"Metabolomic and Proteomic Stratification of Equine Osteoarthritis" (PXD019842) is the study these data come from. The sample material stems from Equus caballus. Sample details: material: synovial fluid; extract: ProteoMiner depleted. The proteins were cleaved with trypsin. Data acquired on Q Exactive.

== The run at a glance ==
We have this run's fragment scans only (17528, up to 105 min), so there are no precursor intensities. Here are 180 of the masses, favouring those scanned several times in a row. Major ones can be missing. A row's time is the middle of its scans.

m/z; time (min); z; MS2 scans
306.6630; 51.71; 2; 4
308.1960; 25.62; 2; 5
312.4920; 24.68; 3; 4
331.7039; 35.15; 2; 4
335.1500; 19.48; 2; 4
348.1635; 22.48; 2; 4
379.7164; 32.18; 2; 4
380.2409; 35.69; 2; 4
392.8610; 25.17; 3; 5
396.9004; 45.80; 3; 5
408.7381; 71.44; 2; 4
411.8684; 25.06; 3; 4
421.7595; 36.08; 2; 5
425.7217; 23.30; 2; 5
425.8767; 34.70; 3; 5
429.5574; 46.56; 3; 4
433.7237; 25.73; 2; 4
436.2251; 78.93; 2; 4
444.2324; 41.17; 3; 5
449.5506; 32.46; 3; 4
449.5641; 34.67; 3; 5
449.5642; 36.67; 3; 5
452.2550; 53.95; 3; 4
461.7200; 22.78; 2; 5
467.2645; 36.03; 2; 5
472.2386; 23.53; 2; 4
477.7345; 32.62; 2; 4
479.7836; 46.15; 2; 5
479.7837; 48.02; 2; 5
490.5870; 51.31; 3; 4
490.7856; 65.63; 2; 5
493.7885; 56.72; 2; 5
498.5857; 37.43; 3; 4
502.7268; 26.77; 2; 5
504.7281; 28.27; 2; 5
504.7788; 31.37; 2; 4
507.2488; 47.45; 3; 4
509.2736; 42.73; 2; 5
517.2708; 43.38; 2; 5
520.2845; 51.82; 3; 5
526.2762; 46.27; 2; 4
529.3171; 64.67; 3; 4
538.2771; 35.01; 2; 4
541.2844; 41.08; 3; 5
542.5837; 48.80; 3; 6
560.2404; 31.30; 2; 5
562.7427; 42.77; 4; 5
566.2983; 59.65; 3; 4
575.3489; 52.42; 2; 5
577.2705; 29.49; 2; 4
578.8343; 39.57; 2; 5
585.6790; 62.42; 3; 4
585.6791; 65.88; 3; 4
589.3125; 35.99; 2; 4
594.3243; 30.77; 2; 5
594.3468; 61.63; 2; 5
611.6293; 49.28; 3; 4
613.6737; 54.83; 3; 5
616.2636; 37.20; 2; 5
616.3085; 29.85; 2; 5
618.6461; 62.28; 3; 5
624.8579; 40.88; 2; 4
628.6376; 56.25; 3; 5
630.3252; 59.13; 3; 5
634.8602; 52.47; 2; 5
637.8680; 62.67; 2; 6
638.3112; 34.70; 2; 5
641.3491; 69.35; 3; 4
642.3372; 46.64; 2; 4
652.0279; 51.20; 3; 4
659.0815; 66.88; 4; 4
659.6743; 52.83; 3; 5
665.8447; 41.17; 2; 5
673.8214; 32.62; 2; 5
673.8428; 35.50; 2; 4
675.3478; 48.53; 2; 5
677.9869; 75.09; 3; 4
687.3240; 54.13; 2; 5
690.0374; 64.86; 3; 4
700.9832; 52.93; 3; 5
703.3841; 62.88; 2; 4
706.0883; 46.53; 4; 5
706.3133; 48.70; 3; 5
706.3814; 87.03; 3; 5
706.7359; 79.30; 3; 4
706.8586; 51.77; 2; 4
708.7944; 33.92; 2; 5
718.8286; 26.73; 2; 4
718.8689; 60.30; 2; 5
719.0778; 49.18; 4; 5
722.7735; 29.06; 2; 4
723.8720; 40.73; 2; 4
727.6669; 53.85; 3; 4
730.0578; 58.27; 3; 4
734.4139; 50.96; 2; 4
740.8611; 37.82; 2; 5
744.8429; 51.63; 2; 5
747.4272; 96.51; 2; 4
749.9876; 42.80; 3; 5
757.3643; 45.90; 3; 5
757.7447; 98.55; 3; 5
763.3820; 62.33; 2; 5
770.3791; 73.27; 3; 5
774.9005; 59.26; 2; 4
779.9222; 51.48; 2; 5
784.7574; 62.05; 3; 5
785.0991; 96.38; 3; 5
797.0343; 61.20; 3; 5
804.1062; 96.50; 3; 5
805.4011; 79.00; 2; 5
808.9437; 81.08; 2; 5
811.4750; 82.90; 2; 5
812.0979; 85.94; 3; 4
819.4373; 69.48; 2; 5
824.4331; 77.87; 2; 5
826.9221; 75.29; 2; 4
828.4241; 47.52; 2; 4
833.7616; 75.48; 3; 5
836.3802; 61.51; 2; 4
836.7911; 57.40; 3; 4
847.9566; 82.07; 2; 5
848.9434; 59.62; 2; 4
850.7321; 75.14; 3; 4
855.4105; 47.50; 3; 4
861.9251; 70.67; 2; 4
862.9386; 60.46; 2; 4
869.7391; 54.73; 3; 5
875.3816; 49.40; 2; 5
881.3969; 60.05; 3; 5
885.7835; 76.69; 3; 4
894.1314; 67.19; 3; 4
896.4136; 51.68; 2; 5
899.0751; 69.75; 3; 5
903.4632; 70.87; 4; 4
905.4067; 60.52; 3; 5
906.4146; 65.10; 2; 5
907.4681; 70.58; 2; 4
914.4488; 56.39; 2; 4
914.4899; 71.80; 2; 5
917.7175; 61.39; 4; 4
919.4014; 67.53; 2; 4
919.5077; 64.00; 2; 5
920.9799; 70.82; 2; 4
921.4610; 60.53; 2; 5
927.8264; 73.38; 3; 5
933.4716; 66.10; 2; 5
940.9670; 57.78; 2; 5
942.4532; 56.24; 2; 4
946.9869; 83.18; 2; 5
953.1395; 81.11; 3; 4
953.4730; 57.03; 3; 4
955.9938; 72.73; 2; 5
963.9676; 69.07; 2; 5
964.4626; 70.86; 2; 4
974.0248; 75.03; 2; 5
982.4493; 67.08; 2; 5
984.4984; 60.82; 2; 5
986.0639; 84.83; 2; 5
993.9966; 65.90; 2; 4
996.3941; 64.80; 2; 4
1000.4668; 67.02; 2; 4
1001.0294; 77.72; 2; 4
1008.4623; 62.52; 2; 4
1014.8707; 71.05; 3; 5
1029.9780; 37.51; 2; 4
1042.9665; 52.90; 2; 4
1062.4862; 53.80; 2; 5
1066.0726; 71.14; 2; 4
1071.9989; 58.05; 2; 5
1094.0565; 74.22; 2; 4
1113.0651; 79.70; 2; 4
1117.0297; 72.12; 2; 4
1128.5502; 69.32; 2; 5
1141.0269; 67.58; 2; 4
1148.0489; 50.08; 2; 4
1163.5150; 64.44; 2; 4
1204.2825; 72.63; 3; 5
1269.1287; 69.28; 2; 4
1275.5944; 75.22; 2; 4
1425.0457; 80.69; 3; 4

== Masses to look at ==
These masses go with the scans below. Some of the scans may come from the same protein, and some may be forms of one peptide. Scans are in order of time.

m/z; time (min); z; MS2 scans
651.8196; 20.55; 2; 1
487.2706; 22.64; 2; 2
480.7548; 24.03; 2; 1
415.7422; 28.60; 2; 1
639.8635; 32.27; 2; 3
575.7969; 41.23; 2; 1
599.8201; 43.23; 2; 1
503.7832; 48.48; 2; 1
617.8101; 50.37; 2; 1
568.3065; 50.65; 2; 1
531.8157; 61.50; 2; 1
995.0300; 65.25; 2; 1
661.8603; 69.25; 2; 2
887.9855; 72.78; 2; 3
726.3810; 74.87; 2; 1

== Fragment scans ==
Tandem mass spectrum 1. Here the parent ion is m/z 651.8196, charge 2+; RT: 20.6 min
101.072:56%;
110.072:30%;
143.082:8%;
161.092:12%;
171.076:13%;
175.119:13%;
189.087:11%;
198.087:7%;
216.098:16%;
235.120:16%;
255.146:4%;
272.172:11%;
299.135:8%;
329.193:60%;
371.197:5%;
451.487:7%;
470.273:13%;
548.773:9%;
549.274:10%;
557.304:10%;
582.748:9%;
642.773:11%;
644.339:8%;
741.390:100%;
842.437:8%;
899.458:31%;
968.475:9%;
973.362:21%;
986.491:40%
Peak labels:
- 175.12: y1 +R
- 272.17: y2 +P
- 470.27: y4 +PT
- 557.30: y5 +S
- 644.34: y6 +S
- 741.39: y7 +P
- 371.20: y7 2+
- 842.44: y8 +T
- 899.46: y9 +G
- 986.49: y10 +S
- 189.09: b2 +TS
- 255.15: y2-NH3
- 968.48: y10-H2O
- 548.77: y11-H2O 2+
- 171.08: b2-H2O
- 299.14: b3-H2O
- 161.09: a2
- 198.09: internal SQ-H2O
- 216.10: internal SQ
- 101.07: imm. Q
- 549.27: y11-H2O 2+ M+1
Candidate peptides:
1) TSQSGTPSSPTPR 0.99
Source protein: Kallikrein B1 (KLKB1, A0A9L0S4R5)

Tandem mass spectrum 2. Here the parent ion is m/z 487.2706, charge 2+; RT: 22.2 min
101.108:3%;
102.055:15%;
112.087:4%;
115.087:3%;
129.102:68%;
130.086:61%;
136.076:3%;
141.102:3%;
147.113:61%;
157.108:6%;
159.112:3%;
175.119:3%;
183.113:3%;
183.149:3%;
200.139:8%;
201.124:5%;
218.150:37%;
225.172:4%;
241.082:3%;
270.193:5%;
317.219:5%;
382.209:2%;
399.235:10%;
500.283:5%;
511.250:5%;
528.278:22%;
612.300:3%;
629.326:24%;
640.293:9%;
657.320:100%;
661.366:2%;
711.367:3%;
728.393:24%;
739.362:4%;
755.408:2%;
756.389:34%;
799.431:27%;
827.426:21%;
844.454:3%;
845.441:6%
Peak labels:
- 147.11: y1 +K
- 218.15: y2 +A
- 317.22: y3 +V
- 270.19: b2 +RI
- 399.24: b3 +E
- 528.28: b4 +E
- 657.32: b5 +E
- 756.39: b6 +V
- 827.43: b7 +A
- 129.10: y1-H2O
- 130.09: y1-NH3
- 200.14: y2-H2O
- 201.12: y2-NH3
- 382.21: b3-NH3
- 511.25: b4-NH3
- 640.29: b5-NH3
- 739.36: b6-NH3
- 500.28: a4
- 629.33: a5
- 728.39: a6
- 799.43: a7
- 101.11: imm. K
- 102.06: imm. E
- 112.09: imm. R-NH3
Candidate peptides:
1) RIEEEVAK 0.99
Source protein: Complement C5 (C5, A0A9L0RMF3)

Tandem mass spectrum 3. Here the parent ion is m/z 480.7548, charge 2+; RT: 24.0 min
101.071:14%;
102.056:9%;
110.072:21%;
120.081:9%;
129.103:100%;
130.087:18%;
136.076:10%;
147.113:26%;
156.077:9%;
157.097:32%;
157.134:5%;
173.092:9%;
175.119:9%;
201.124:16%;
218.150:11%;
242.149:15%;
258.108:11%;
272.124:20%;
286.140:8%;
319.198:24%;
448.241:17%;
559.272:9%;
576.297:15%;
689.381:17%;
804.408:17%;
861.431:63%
Peak labels:
- 147.11: y1 +K
- 218.15: y2 +A
- 319.20: y3 +T
- 448.24: y4 +E
- 576.30: y5 +Q
- 689.38: y6 +L
- 804.41: y7 +D
- 861.43: y8 +G
- 157.10: b2 +VG
- 272.12: b3 +D
- 130.09: y1-NH3
- 201.12: y2-NH3
- 559.27: y5-NH3
- 129.10: a2
- 173.09: internal TA
- 242.15: internal LQ
- 258.11: internal QE
- 286.14: internal GDL
- 101.07: imm. Q
- 102.06: imm. E
Candidate peptides:
1) VGDLQETAK 0.99
Source protein: Fibulin-1 (FBLN1, A0A3Q2GXX5)

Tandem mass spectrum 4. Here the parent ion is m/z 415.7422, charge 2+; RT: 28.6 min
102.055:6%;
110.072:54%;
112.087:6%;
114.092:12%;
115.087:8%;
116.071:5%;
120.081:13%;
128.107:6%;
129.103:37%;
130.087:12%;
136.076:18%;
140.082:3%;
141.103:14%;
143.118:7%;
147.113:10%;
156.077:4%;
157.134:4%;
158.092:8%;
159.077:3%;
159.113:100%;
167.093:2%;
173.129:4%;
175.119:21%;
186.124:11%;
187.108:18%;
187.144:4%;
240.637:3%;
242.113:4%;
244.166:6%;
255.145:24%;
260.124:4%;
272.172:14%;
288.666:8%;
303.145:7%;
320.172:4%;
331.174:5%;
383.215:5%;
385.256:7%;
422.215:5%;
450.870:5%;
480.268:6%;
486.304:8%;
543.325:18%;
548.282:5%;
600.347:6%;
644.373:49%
Peak labels:
- 175.12: y1 +R
- 272.17: y2 +P
- 385.26: y3 +L
- 486.30: y4 +T
- 543.33: y5 +G
- 644.37: y6 +T
- 187.11: b2 +SV
- 158.09: y1-NH3
- 255.15: y2-NH3
- 159.11: a2
- 159.08: internal TG
- 242.11: internal TGT-H2O
- 260.12: internal TGT
- 112.09: imm. R-NH3
Candidate peptides:
1) SVTGTLPR 0.99
Source protein: Kallikrein B1 (KLKB1, A0A9L0S4R5)

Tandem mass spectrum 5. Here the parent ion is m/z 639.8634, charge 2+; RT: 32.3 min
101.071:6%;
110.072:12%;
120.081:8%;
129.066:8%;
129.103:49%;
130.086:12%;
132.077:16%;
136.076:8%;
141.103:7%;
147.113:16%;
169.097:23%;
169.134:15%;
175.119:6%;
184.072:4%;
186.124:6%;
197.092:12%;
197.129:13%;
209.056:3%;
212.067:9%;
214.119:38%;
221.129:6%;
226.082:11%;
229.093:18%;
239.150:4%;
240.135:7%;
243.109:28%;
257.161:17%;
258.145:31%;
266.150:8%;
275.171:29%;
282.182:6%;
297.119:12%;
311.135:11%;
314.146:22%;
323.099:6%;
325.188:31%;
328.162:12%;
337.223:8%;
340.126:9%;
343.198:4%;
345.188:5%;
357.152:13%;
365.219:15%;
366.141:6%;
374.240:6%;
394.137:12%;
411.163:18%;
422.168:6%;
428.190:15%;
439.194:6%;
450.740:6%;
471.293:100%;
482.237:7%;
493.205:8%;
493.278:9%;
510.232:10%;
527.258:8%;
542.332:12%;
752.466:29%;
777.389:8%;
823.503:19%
Peak labels:
- 147.11: y1 +K
- 275.17: y2 +Q
- 374.24: y3 +V
- 471.29: y4 +P
- 542.33: y5 +A
- 752.47: y7 +LP
- 823.50: y8 +A
- 214.12: b2 +VN
- 328.16: b3 +N
- 527.26: b5 +QA
- 129.10: y1-H2O
- 130.09: y1-NH3
- 257.16: y2-H2O
- 258.15: y2-NH3
- 197.09: b2-NH3
- 311.14: b3-NH3
- 439.19: b4-NH3
- 510.23: b5-NH3
- 186.12: a2
- 141.10: internal PA-CO
- 169.10: internal PA
- 169.13: internal PV-CO
- 197.13: internal PV
- 229.09: internal NN
- 243.11: internal NQ
- 266.15: internal PAP
- 282.18: internal ALP
- 314.15: internal NQA
- 325.19: internal PVQ
- 357.15: internal NNQ
- 365.22: internal PAPV
- 428.19: internal NNQA
- 493.28: internal PAPVQ
- 101.07: imm. Q
Candidate peptides:
1) VNNQALPAPVQK 0.99
Source protein: a variant or close relative of Immunoglobulin heavy constant mu (IGHM, A0A5F5PLA4)

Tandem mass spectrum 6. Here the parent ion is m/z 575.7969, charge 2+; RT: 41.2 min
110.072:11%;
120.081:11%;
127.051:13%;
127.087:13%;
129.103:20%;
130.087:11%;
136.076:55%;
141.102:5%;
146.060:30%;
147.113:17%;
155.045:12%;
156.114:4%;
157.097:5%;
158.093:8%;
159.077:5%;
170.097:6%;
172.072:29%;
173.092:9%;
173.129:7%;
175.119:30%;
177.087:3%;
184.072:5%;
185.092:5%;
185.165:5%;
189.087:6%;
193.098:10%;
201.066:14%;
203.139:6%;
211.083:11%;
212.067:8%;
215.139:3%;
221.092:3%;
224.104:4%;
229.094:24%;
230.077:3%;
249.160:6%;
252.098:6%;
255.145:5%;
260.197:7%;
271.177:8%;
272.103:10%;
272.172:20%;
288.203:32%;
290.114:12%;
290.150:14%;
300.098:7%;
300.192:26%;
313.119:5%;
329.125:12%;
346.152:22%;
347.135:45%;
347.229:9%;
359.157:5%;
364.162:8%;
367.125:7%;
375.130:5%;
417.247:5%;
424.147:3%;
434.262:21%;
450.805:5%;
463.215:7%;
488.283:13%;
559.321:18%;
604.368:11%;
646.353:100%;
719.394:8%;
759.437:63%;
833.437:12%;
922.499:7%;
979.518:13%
Peak labels:
- 175.12: y1 +R
- 288.20: y2 +L
- 417.25: y3 +E
- 488.28: y4 +A
- 559.32: y5 +A
- 646.35: y6 +S
- 759.44: y7 +I
- 922.50: y8 +Y
- 979.52: y9 +G
- 172.07: b2 +GN
- 229.09: b3 +G
- 158.09: y1-NH3
- 271.18: y2-NH3
- 155.05: b2-NH3
- 211.08: b3-H2O
- 212.07: b3-NH3
- 375.13: b4-NH3
- 159.08: internal SA
- 193.10: internal GY-CO
- 221.09: internal GY
- 359.16: internal SAAE
- 136.08: imm. Y
Candidate peptides:
1) GNGYISAAELR 0.99
Source protein: Calmodulin 1 (CALM1, A0A3Q2HKL5)

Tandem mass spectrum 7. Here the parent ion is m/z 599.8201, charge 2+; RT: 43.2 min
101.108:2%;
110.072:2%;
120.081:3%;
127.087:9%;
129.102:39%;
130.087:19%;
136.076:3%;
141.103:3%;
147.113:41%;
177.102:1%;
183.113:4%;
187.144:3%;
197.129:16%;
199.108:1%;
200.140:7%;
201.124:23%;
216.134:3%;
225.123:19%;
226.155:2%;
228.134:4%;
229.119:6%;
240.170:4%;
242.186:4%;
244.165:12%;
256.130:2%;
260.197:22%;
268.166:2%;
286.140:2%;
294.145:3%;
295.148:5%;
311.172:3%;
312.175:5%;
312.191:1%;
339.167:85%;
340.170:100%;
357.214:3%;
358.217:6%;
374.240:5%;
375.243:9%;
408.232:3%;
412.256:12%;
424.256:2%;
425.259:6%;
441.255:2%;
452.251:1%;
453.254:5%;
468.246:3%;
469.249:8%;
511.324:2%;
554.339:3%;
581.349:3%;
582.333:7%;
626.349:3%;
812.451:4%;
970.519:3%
Peak labels:
- 147.11: y1 +K
- 244.17: y2 +P
- 412.26: y4 +PA
- 511.32: y5 +V
- 626.35: y6 +D
- 812.45: y8 +SV
- 970.52: y10 +GT
- 229.12: b2 +DL
- 286.14: b3 +G
- 129.10: y1-H2O
- 130.09: y1-NH3
- 226.16: y2-H2O
- 201.12: a2
- 268.17: internal VPA
- 101.11: imm. K
Candidate peptides:
1) DLGTSVDVPAPK 0.99
Source protein: AHNAK nucleoprotein 2 (A0A5F5PN84)

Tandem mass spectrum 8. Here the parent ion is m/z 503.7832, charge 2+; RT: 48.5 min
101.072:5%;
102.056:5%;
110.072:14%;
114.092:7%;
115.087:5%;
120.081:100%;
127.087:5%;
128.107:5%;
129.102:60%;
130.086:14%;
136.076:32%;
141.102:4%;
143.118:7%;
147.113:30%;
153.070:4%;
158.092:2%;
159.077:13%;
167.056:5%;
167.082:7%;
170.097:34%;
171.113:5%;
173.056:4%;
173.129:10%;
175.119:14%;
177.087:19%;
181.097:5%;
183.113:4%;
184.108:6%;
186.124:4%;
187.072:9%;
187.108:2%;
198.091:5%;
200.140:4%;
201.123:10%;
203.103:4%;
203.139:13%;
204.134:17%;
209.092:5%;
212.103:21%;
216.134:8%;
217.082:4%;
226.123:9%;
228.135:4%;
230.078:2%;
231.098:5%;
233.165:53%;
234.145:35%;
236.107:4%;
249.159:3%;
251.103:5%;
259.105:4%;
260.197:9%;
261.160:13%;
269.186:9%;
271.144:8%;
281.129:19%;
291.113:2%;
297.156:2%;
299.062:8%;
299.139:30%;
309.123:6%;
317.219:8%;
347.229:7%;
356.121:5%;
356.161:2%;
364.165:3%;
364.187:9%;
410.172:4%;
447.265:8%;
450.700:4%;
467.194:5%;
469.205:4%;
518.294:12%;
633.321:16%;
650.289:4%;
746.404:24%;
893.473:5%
Peak labels:
- 147.11: y1 +K
- 260.20: y2 +I
- 347.23: y3 +S
- 518.29: y5 +GN
- 633.32: y6 +D
- 746.40: y7 +L
- 893.47: y8 +F
- 261.16: b2 +LF
- 129.10: y1-H2O
- 130.09: y1-NH3
- 233.17: a2
- 259.11: internal GNS
- 120.08: imm. F
Candidate peptides:
1) LFLDGNSIK 0.99
Source protein: Carboxypeptidase N subunit 2 (CPN2, A0A9L0SFU2)

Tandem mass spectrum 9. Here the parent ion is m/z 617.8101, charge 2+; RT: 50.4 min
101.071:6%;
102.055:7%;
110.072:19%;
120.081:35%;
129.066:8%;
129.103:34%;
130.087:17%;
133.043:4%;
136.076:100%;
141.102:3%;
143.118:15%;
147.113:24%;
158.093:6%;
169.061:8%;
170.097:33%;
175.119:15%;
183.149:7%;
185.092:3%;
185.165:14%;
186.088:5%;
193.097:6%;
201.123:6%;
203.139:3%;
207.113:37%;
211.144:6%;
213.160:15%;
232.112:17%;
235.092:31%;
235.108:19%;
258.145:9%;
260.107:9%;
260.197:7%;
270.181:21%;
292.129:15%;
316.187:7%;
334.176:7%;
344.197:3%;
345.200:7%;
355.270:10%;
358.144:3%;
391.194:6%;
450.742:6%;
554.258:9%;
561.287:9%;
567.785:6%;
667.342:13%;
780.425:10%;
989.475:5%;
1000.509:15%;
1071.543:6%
Peak labels:
- 175.12: y1 +R
- 391.19: y3 +SE
- 554.26: y4 +Y
- 667.34: y5 +L
- 334.18: y5 2+
- 780.43: y6 +L
- 1000.51: y8 +GY
- 1071.54: y9 +A
- 235.11: b2 +YA
- 292.13: b3 +G
- 158.09: y1-NH3
- 207.11: a2
- 102.06: imm. E
- 136.08: imm. Y
Candidate peptides:
1) YAGYLLYSER 0.99
Source protein: Prolow-density lipoprotein receptor-related protein 1 (LRP1, F6PMY4)

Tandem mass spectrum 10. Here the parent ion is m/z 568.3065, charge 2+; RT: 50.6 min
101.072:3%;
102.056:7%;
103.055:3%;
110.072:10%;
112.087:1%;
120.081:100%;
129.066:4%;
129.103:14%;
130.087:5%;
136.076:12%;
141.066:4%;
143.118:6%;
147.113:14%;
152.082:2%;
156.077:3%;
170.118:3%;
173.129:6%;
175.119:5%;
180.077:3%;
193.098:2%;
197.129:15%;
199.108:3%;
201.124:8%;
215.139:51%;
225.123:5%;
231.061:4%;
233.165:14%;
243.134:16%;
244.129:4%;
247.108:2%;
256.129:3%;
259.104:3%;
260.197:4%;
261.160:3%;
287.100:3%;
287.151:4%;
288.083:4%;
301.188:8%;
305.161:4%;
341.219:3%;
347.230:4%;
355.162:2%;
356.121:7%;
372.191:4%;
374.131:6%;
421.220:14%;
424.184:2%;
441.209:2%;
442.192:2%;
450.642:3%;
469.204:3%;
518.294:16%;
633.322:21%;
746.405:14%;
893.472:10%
Relative to scan 8, the neutral mass is about 129.05 Da heavier. Shared peaks include scan 8's y1, y2, y3, y5, y6, y7 and y8.
Peak labels:
- 147.11: y1 +K
- 260.20: y2 +I
- 347.23: y3 +S
- 518.29: y5 +GN
- 633.32: y6 +D
- 746.41: y7 +L
- 893.47: y8 +F
- 243.13: b2 +EL
- 129.10: y1-H2O
- 130.09: y1-NH3
- 225.12: b2-H2O
- 372.19: b3-H2O
- 102.06: a1
- 215.14: a2
- 173.13: internal SI-CO
- 201.12: internal SI
- 233.17: internal LF-CO
- 259.10: internal GNS
- 261.16: internal LF
- 287.10: internal DGN
- 374.13: internal DGNS
- 120.08: imm. F
Candidate peptides:
1) ELFLDGNSIK 0.99
Source protein: Carboxypeptidase N subunit 2 (CPN2, A0A9L0SFU2)

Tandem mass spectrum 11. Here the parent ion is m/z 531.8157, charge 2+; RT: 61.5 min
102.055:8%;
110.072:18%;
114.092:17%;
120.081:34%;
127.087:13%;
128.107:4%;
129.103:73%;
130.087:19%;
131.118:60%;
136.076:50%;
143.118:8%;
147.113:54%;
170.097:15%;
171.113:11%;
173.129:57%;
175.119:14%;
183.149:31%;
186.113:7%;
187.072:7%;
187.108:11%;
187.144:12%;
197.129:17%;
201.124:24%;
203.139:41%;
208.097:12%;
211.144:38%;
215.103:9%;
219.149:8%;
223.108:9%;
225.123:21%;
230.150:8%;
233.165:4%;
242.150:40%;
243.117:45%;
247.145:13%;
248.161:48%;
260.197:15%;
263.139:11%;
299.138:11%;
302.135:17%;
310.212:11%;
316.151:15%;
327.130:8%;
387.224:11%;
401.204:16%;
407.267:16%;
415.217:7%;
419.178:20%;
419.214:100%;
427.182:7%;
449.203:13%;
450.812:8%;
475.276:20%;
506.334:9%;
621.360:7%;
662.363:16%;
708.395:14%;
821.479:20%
Peak labels:
- 147.11: y1 +K
- 260.20: y2 +L
- 407.27: y3 +F
- 506.33: y4 +V
- 621.36: y5 +D
- 708.40: y6 +S
- 821.48: y7 +L
- 475.28: y8 2+ +Q
- 242.15: b2 +LQ
- 129.10: y1-H2O
- 130.09: y1-NH3
- 225.12: b2-NH3
- 302.14: internal SDV
- 316.15: internal LSD
- 415.22: internal LSDV
- 449.20: internal SDVF
- 120.08: imm. F
Candidate peptides:
1) LQLSDVFLK 0.99
Source protein: Complement component C6 (C6, A0A5F5PZ48)

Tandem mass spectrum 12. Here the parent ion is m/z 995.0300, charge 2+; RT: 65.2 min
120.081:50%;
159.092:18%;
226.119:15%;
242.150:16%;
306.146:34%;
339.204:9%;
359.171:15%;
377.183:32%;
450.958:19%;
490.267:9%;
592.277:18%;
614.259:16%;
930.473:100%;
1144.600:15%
Peak labels:
- 592.28: y5
- 930.47: y8 +PQI
- 1144.60: y10 +TI
- 306.15: b3 +SAF
- 377.18: b4 +A
- 490.27: b5 +L
- 359.17: b4-H2O
- 226.12: internal PQ
- 242.15: internal LQ
- 339.20: internal IPQ
- 614.26: internal PQIC[Carbamidomethyl]D
- 120.08: imm. F
Candidate peptides:
1) SAFALQVQTIPQIC[Carbamidomethyl]DGLK 0.90
Source protein: Alpha-2-macroglobulin (A2M, F6QAD8)

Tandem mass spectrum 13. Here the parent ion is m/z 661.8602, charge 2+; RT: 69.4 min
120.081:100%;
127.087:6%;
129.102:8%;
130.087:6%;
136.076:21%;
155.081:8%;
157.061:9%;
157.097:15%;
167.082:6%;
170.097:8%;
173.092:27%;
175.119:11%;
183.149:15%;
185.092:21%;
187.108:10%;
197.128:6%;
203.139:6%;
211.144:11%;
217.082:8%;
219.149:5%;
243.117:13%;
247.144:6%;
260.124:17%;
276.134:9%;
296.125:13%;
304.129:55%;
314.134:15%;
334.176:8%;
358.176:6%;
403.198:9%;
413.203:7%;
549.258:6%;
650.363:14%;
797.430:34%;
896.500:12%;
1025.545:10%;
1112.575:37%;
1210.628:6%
Peak labels:
- 175.12: y1 +R
- 650.36: y5
- 797.43: y6 +F
- 896.50: y7 +V
- 1025.55: y8 +E
- 1112.58: y9 +S
- 211.14: b2 +LP
- 183.15: a2
- 157.10: internal PS-CO
- 167.08: internal PS-H2O
- 185.09: internal PS
- 217.08: internal SE
- 219.15: internal VF-CO
- 247.14: internal VF
- 296.13: internal PSE-H2O
- 314.13: internal PSE
- 334.18: internal VFS
- 413.20: internal PSEV
- 120.08: imm. F
Candidate peptides:
1) LPSEVFSQLFR 0.99
Source protein: Carboxypeptidase N subunit 2 (CPN2, A0A9L0SFU2)

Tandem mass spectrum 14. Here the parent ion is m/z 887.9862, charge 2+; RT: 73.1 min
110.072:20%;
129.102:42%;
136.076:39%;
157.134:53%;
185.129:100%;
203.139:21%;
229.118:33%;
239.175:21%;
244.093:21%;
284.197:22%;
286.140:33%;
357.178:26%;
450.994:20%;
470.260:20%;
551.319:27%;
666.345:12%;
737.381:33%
Peak labels:
- 551.32: y4
- 666.35: y5 +D
- 737.38: y6 +A
- 185.13: b2 +AL
- 284.20: b3 +V
- 470.26: b5 +EG
- 129.10: y1-H2O
- 157.13: a2
- 229.12: internal VE
- 244.09: internal DQ
- 286.14: internal VEG
- 357.18: internal DQL
- 136.08: imm. Y
Candidate peptides:
1) ALVEGVDQLLADYQIK 0.90
Source protein: Complement C5 (C5, A0A9L0RMF3)

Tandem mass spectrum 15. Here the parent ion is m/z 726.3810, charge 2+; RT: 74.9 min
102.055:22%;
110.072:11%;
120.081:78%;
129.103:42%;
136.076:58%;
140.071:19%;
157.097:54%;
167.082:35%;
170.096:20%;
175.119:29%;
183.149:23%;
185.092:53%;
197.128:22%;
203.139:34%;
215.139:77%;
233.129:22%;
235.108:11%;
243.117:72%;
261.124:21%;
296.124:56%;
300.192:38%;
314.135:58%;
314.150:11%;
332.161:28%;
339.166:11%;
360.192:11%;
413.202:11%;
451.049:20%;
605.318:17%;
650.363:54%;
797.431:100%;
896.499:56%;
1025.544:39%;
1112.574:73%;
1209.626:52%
Relative to scan 13, this peptide measures about 129.04 Da heavier. Shared peaks include scan 13's y1, y5, y6, y7, y8 and y9.
Peak labels:
- 175.12: y1 +R
- 650.36: y5
- 797.43: y6 +F
- 896.50: y7 +V
- 1025.54: y8 +E
- 1112.57: y9 +S
- 1209.63: y10 +P
- 605.32: y10 2+
- 102.06: a1
- 215.14: a2
- 157.10: internal PS-CO
- 167.08: internal PS-H2O
- 185.09: internal PS
- 235.11: internal FS
- 296.12: internal PSE-H2O
- 314.14: internal PSE
- 413.20: internal PSEV
- 120.08: imm. F
Candidate peptides:
1) ELPSEVFSQLFR 0.99
Source protein: Carboxypeptidase N subunit 2 (CPN2, A0A9L0SFU2)

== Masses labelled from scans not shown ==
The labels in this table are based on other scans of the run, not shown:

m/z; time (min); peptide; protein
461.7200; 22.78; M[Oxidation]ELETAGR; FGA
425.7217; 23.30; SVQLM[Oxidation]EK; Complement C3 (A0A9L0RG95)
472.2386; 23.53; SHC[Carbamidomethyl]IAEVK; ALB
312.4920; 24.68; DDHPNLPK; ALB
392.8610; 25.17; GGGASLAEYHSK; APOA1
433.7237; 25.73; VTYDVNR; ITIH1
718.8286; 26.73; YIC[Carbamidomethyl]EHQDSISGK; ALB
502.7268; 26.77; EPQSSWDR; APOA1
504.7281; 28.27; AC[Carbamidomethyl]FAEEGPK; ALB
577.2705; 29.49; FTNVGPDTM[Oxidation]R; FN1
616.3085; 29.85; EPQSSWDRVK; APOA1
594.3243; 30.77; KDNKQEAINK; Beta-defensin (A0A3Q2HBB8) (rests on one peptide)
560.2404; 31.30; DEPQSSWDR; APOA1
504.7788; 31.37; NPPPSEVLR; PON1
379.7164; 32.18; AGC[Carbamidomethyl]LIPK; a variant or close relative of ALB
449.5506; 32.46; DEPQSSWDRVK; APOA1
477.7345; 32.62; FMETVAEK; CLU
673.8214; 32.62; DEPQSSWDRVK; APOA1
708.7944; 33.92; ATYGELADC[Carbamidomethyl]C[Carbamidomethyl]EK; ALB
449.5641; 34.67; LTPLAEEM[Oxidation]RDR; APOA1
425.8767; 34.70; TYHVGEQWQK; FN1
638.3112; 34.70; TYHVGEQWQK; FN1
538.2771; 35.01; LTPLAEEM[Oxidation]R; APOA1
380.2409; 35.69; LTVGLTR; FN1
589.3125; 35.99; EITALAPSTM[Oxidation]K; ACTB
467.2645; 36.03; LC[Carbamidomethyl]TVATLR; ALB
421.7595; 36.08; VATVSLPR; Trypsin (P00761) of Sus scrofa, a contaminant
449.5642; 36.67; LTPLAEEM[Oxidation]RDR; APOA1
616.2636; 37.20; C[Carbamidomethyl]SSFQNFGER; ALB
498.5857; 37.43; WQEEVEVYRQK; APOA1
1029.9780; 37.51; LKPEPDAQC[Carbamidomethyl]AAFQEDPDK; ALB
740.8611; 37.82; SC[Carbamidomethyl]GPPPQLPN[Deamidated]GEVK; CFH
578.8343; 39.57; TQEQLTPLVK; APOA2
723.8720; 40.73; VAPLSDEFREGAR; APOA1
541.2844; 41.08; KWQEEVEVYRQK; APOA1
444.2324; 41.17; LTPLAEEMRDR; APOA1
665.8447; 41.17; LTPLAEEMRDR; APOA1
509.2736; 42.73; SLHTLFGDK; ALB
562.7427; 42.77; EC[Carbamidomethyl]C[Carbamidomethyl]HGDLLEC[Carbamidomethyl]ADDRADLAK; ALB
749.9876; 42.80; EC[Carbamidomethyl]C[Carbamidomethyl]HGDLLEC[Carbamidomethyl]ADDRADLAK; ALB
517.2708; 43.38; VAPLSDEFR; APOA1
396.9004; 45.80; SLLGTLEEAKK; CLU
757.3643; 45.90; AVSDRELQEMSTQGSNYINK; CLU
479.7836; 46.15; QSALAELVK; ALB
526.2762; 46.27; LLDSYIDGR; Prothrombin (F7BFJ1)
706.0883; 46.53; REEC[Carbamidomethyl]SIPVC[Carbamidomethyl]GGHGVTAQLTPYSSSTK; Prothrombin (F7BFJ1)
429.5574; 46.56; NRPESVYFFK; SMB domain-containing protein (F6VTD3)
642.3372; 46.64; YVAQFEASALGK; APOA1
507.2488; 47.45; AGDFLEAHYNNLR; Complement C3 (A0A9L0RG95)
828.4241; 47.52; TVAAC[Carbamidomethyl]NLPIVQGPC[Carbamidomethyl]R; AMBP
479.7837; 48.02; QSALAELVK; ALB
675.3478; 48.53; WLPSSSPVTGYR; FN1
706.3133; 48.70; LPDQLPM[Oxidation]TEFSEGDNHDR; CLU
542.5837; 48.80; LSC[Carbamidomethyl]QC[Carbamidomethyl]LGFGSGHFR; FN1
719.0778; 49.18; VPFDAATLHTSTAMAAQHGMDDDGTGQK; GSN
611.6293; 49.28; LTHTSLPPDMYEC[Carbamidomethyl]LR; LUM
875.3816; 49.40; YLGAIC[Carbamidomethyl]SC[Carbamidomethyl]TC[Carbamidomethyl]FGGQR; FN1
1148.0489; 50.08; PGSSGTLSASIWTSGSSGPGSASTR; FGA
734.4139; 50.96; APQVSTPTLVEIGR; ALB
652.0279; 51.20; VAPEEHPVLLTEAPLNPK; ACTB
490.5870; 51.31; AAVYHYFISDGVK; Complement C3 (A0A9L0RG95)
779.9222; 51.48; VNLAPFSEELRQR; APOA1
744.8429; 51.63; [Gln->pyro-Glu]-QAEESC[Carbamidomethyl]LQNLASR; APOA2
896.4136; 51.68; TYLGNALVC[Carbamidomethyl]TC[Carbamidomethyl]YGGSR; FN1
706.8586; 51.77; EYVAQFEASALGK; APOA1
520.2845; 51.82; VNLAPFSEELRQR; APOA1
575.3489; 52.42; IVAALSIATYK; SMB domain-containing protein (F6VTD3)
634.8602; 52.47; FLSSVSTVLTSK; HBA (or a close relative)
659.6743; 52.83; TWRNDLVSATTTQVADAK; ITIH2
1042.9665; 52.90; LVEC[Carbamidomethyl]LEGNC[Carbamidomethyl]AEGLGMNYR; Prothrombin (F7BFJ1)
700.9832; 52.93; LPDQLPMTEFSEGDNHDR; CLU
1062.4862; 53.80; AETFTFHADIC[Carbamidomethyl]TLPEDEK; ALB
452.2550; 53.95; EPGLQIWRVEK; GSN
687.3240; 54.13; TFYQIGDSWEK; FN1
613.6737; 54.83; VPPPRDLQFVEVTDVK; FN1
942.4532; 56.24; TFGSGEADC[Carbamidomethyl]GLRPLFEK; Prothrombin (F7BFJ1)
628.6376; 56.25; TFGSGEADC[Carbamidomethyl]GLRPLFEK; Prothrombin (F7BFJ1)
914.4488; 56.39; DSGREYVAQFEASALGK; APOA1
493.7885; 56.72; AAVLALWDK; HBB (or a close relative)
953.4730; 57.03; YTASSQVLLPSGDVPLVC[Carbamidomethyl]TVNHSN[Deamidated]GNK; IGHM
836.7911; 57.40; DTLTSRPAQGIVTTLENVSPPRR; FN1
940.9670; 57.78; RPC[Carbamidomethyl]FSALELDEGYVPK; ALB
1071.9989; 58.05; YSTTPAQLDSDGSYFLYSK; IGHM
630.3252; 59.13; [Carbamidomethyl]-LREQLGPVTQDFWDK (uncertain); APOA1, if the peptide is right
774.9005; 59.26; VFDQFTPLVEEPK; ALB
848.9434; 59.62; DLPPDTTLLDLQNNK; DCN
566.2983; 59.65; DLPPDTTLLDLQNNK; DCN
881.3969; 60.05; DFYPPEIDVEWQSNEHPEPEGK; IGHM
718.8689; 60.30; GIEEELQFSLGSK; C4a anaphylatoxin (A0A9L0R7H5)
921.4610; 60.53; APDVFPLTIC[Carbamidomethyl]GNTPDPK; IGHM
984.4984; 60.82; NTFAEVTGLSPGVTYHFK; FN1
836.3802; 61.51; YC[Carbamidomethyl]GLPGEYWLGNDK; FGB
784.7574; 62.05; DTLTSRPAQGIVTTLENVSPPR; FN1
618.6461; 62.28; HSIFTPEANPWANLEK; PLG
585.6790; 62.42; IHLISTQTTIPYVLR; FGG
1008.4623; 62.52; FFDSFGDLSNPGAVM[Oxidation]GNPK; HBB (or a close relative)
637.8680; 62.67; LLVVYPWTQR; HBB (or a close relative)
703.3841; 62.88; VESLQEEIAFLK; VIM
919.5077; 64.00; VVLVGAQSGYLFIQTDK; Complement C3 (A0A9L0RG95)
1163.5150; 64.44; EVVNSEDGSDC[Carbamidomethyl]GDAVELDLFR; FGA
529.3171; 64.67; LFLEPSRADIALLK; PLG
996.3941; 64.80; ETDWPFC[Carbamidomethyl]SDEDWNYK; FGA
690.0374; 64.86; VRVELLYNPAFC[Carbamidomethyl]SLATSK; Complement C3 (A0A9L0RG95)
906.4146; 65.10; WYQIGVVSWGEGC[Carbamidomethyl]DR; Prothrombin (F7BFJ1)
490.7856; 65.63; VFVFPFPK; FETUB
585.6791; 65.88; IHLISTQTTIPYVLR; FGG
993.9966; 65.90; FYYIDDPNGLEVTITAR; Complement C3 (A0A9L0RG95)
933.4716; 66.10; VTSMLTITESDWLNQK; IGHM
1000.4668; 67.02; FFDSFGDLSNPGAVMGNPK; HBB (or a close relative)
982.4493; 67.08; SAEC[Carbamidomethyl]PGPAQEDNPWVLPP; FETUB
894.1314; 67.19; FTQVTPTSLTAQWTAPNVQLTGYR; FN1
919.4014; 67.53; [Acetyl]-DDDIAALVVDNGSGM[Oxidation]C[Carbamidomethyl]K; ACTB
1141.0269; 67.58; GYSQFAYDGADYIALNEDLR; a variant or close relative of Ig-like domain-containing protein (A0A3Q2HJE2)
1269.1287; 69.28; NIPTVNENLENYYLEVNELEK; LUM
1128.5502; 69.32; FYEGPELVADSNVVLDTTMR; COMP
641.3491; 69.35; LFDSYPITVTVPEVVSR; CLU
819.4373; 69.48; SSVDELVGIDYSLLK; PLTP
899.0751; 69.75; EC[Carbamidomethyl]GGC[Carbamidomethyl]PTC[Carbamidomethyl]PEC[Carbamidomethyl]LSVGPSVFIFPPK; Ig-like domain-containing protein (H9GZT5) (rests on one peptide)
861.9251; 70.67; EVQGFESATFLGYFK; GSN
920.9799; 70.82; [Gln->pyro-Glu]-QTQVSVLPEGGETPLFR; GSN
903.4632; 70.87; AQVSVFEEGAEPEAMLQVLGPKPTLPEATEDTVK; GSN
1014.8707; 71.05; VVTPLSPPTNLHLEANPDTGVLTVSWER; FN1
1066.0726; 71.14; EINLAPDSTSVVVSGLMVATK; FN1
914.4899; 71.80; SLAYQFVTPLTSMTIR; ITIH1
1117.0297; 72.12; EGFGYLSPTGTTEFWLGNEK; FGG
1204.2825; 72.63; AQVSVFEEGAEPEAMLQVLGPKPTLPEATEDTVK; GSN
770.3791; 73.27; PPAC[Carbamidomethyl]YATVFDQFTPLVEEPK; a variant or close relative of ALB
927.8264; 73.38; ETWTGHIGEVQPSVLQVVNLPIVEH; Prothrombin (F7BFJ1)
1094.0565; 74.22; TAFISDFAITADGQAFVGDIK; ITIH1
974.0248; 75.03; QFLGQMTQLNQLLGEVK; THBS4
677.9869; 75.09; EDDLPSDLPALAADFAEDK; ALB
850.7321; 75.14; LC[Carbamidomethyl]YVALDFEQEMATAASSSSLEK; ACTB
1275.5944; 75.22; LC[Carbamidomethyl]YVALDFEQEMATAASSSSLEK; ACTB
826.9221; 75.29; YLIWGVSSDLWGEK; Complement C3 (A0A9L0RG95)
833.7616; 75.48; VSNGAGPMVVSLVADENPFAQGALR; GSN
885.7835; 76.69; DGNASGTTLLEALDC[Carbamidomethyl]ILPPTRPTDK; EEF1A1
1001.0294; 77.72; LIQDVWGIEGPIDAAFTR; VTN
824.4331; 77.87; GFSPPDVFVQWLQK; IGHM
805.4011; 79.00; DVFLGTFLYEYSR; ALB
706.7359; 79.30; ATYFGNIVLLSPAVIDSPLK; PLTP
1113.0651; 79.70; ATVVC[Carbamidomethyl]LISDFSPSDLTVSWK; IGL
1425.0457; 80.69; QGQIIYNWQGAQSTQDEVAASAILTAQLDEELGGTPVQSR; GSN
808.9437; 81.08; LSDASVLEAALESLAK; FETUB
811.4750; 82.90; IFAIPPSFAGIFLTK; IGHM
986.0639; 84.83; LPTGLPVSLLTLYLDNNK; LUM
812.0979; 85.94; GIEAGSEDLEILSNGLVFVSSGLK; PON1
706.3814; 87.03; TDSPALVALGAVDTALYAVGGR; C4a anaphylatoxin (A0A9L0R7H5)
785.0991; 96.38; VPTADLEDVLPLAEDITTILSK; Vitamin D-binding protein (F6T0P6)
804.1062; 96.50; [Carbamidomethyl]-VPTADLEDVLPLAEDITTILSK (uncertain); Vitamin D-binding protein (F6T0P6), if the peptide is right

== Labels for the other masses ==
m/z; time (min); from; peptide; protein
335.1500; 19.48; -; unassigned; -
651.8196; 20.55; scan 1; TSQSGTPSSPTPR; KLKB1
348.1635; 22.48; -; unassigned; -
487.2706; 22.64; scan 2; RIEEEVAK; Complement C5 (A0A9L0RMF3)
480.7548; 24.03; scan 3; VGDLQETAK; FBLN1
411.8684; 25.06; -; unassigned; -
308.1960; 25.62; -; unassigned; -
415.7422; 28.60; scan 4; SVTGTLPR; KLKB1
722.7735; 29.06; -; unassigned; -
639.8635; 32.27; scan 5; VNNQALPAPVQK; a variant or close relative of IGHM
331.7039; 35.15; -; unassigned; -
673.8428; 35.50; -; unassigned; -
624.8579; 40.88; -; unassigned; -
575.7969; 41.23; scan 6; GNGYISAAELR; CALM1
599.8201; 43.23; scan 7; DLGTSVDVPAPK; AHNAK nucleoprotein 2 (A0A5F5PN84)
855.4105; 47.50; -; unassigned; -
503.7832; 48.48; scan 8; LFLDGNSIK; CPN2
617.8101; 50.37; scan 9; YAGYLLYSER; LRP1
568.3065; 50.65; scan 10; ELFLDGNSIK; CPN2
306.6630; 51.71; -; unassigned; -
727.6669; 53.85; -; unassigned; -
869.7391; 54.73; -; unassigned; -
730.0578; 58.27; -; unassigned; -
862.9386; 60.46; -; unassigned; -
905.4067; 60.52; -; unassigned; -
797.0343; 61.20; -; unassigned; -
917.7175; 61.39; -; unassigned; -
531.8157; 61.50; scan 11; LQLSDVFLK; Complement component C6 (A0A5F5PZ48)
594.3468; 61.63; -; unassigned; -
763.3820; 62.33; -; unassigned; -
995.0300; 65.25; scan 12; SAFALQVQTIPQIC[Carbamidomethyl]DGLK; A2M
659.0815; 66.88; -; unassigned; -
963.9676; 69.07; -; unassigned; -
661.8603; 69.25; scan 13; LPSEVFSQLFR; CPN2
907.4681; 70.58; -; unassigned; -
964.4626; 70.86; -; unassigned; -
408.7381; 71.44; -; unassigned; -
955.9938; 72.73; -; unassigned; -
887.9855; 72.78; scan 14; ALVEGVDQLLADYQIK; Complement C5 (A0A9L0RMF3)
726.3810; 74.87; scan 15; ELPSEVFSQLFR; CPN2
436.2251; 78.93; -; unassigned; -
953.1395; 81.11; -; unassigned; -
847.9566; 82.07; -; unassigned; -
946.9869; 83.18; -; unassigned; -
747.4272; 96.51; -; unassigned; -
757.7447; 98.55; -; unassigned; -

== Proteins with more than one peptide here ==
- Scans 1 and 4: 2 peptides of Kallikrein B1 (KLKB1, A0A9L0S4R5). These scans cover residues 82-89 and 260-272 of its 637 residues.
- Scans 2 and 14: 2 peptides of Complement C5 (C5, A0A9L0RMF3). These scans cover residues 682-689 and 1441-1456 of its 1679 residues.
- Scans 8, 10, 13 and 15: 4 peptides of Carboxypeptidase N subunit 2 (CPN2, A0A9L0SFU2). These scans cover residues 264-285 of its 590 residues.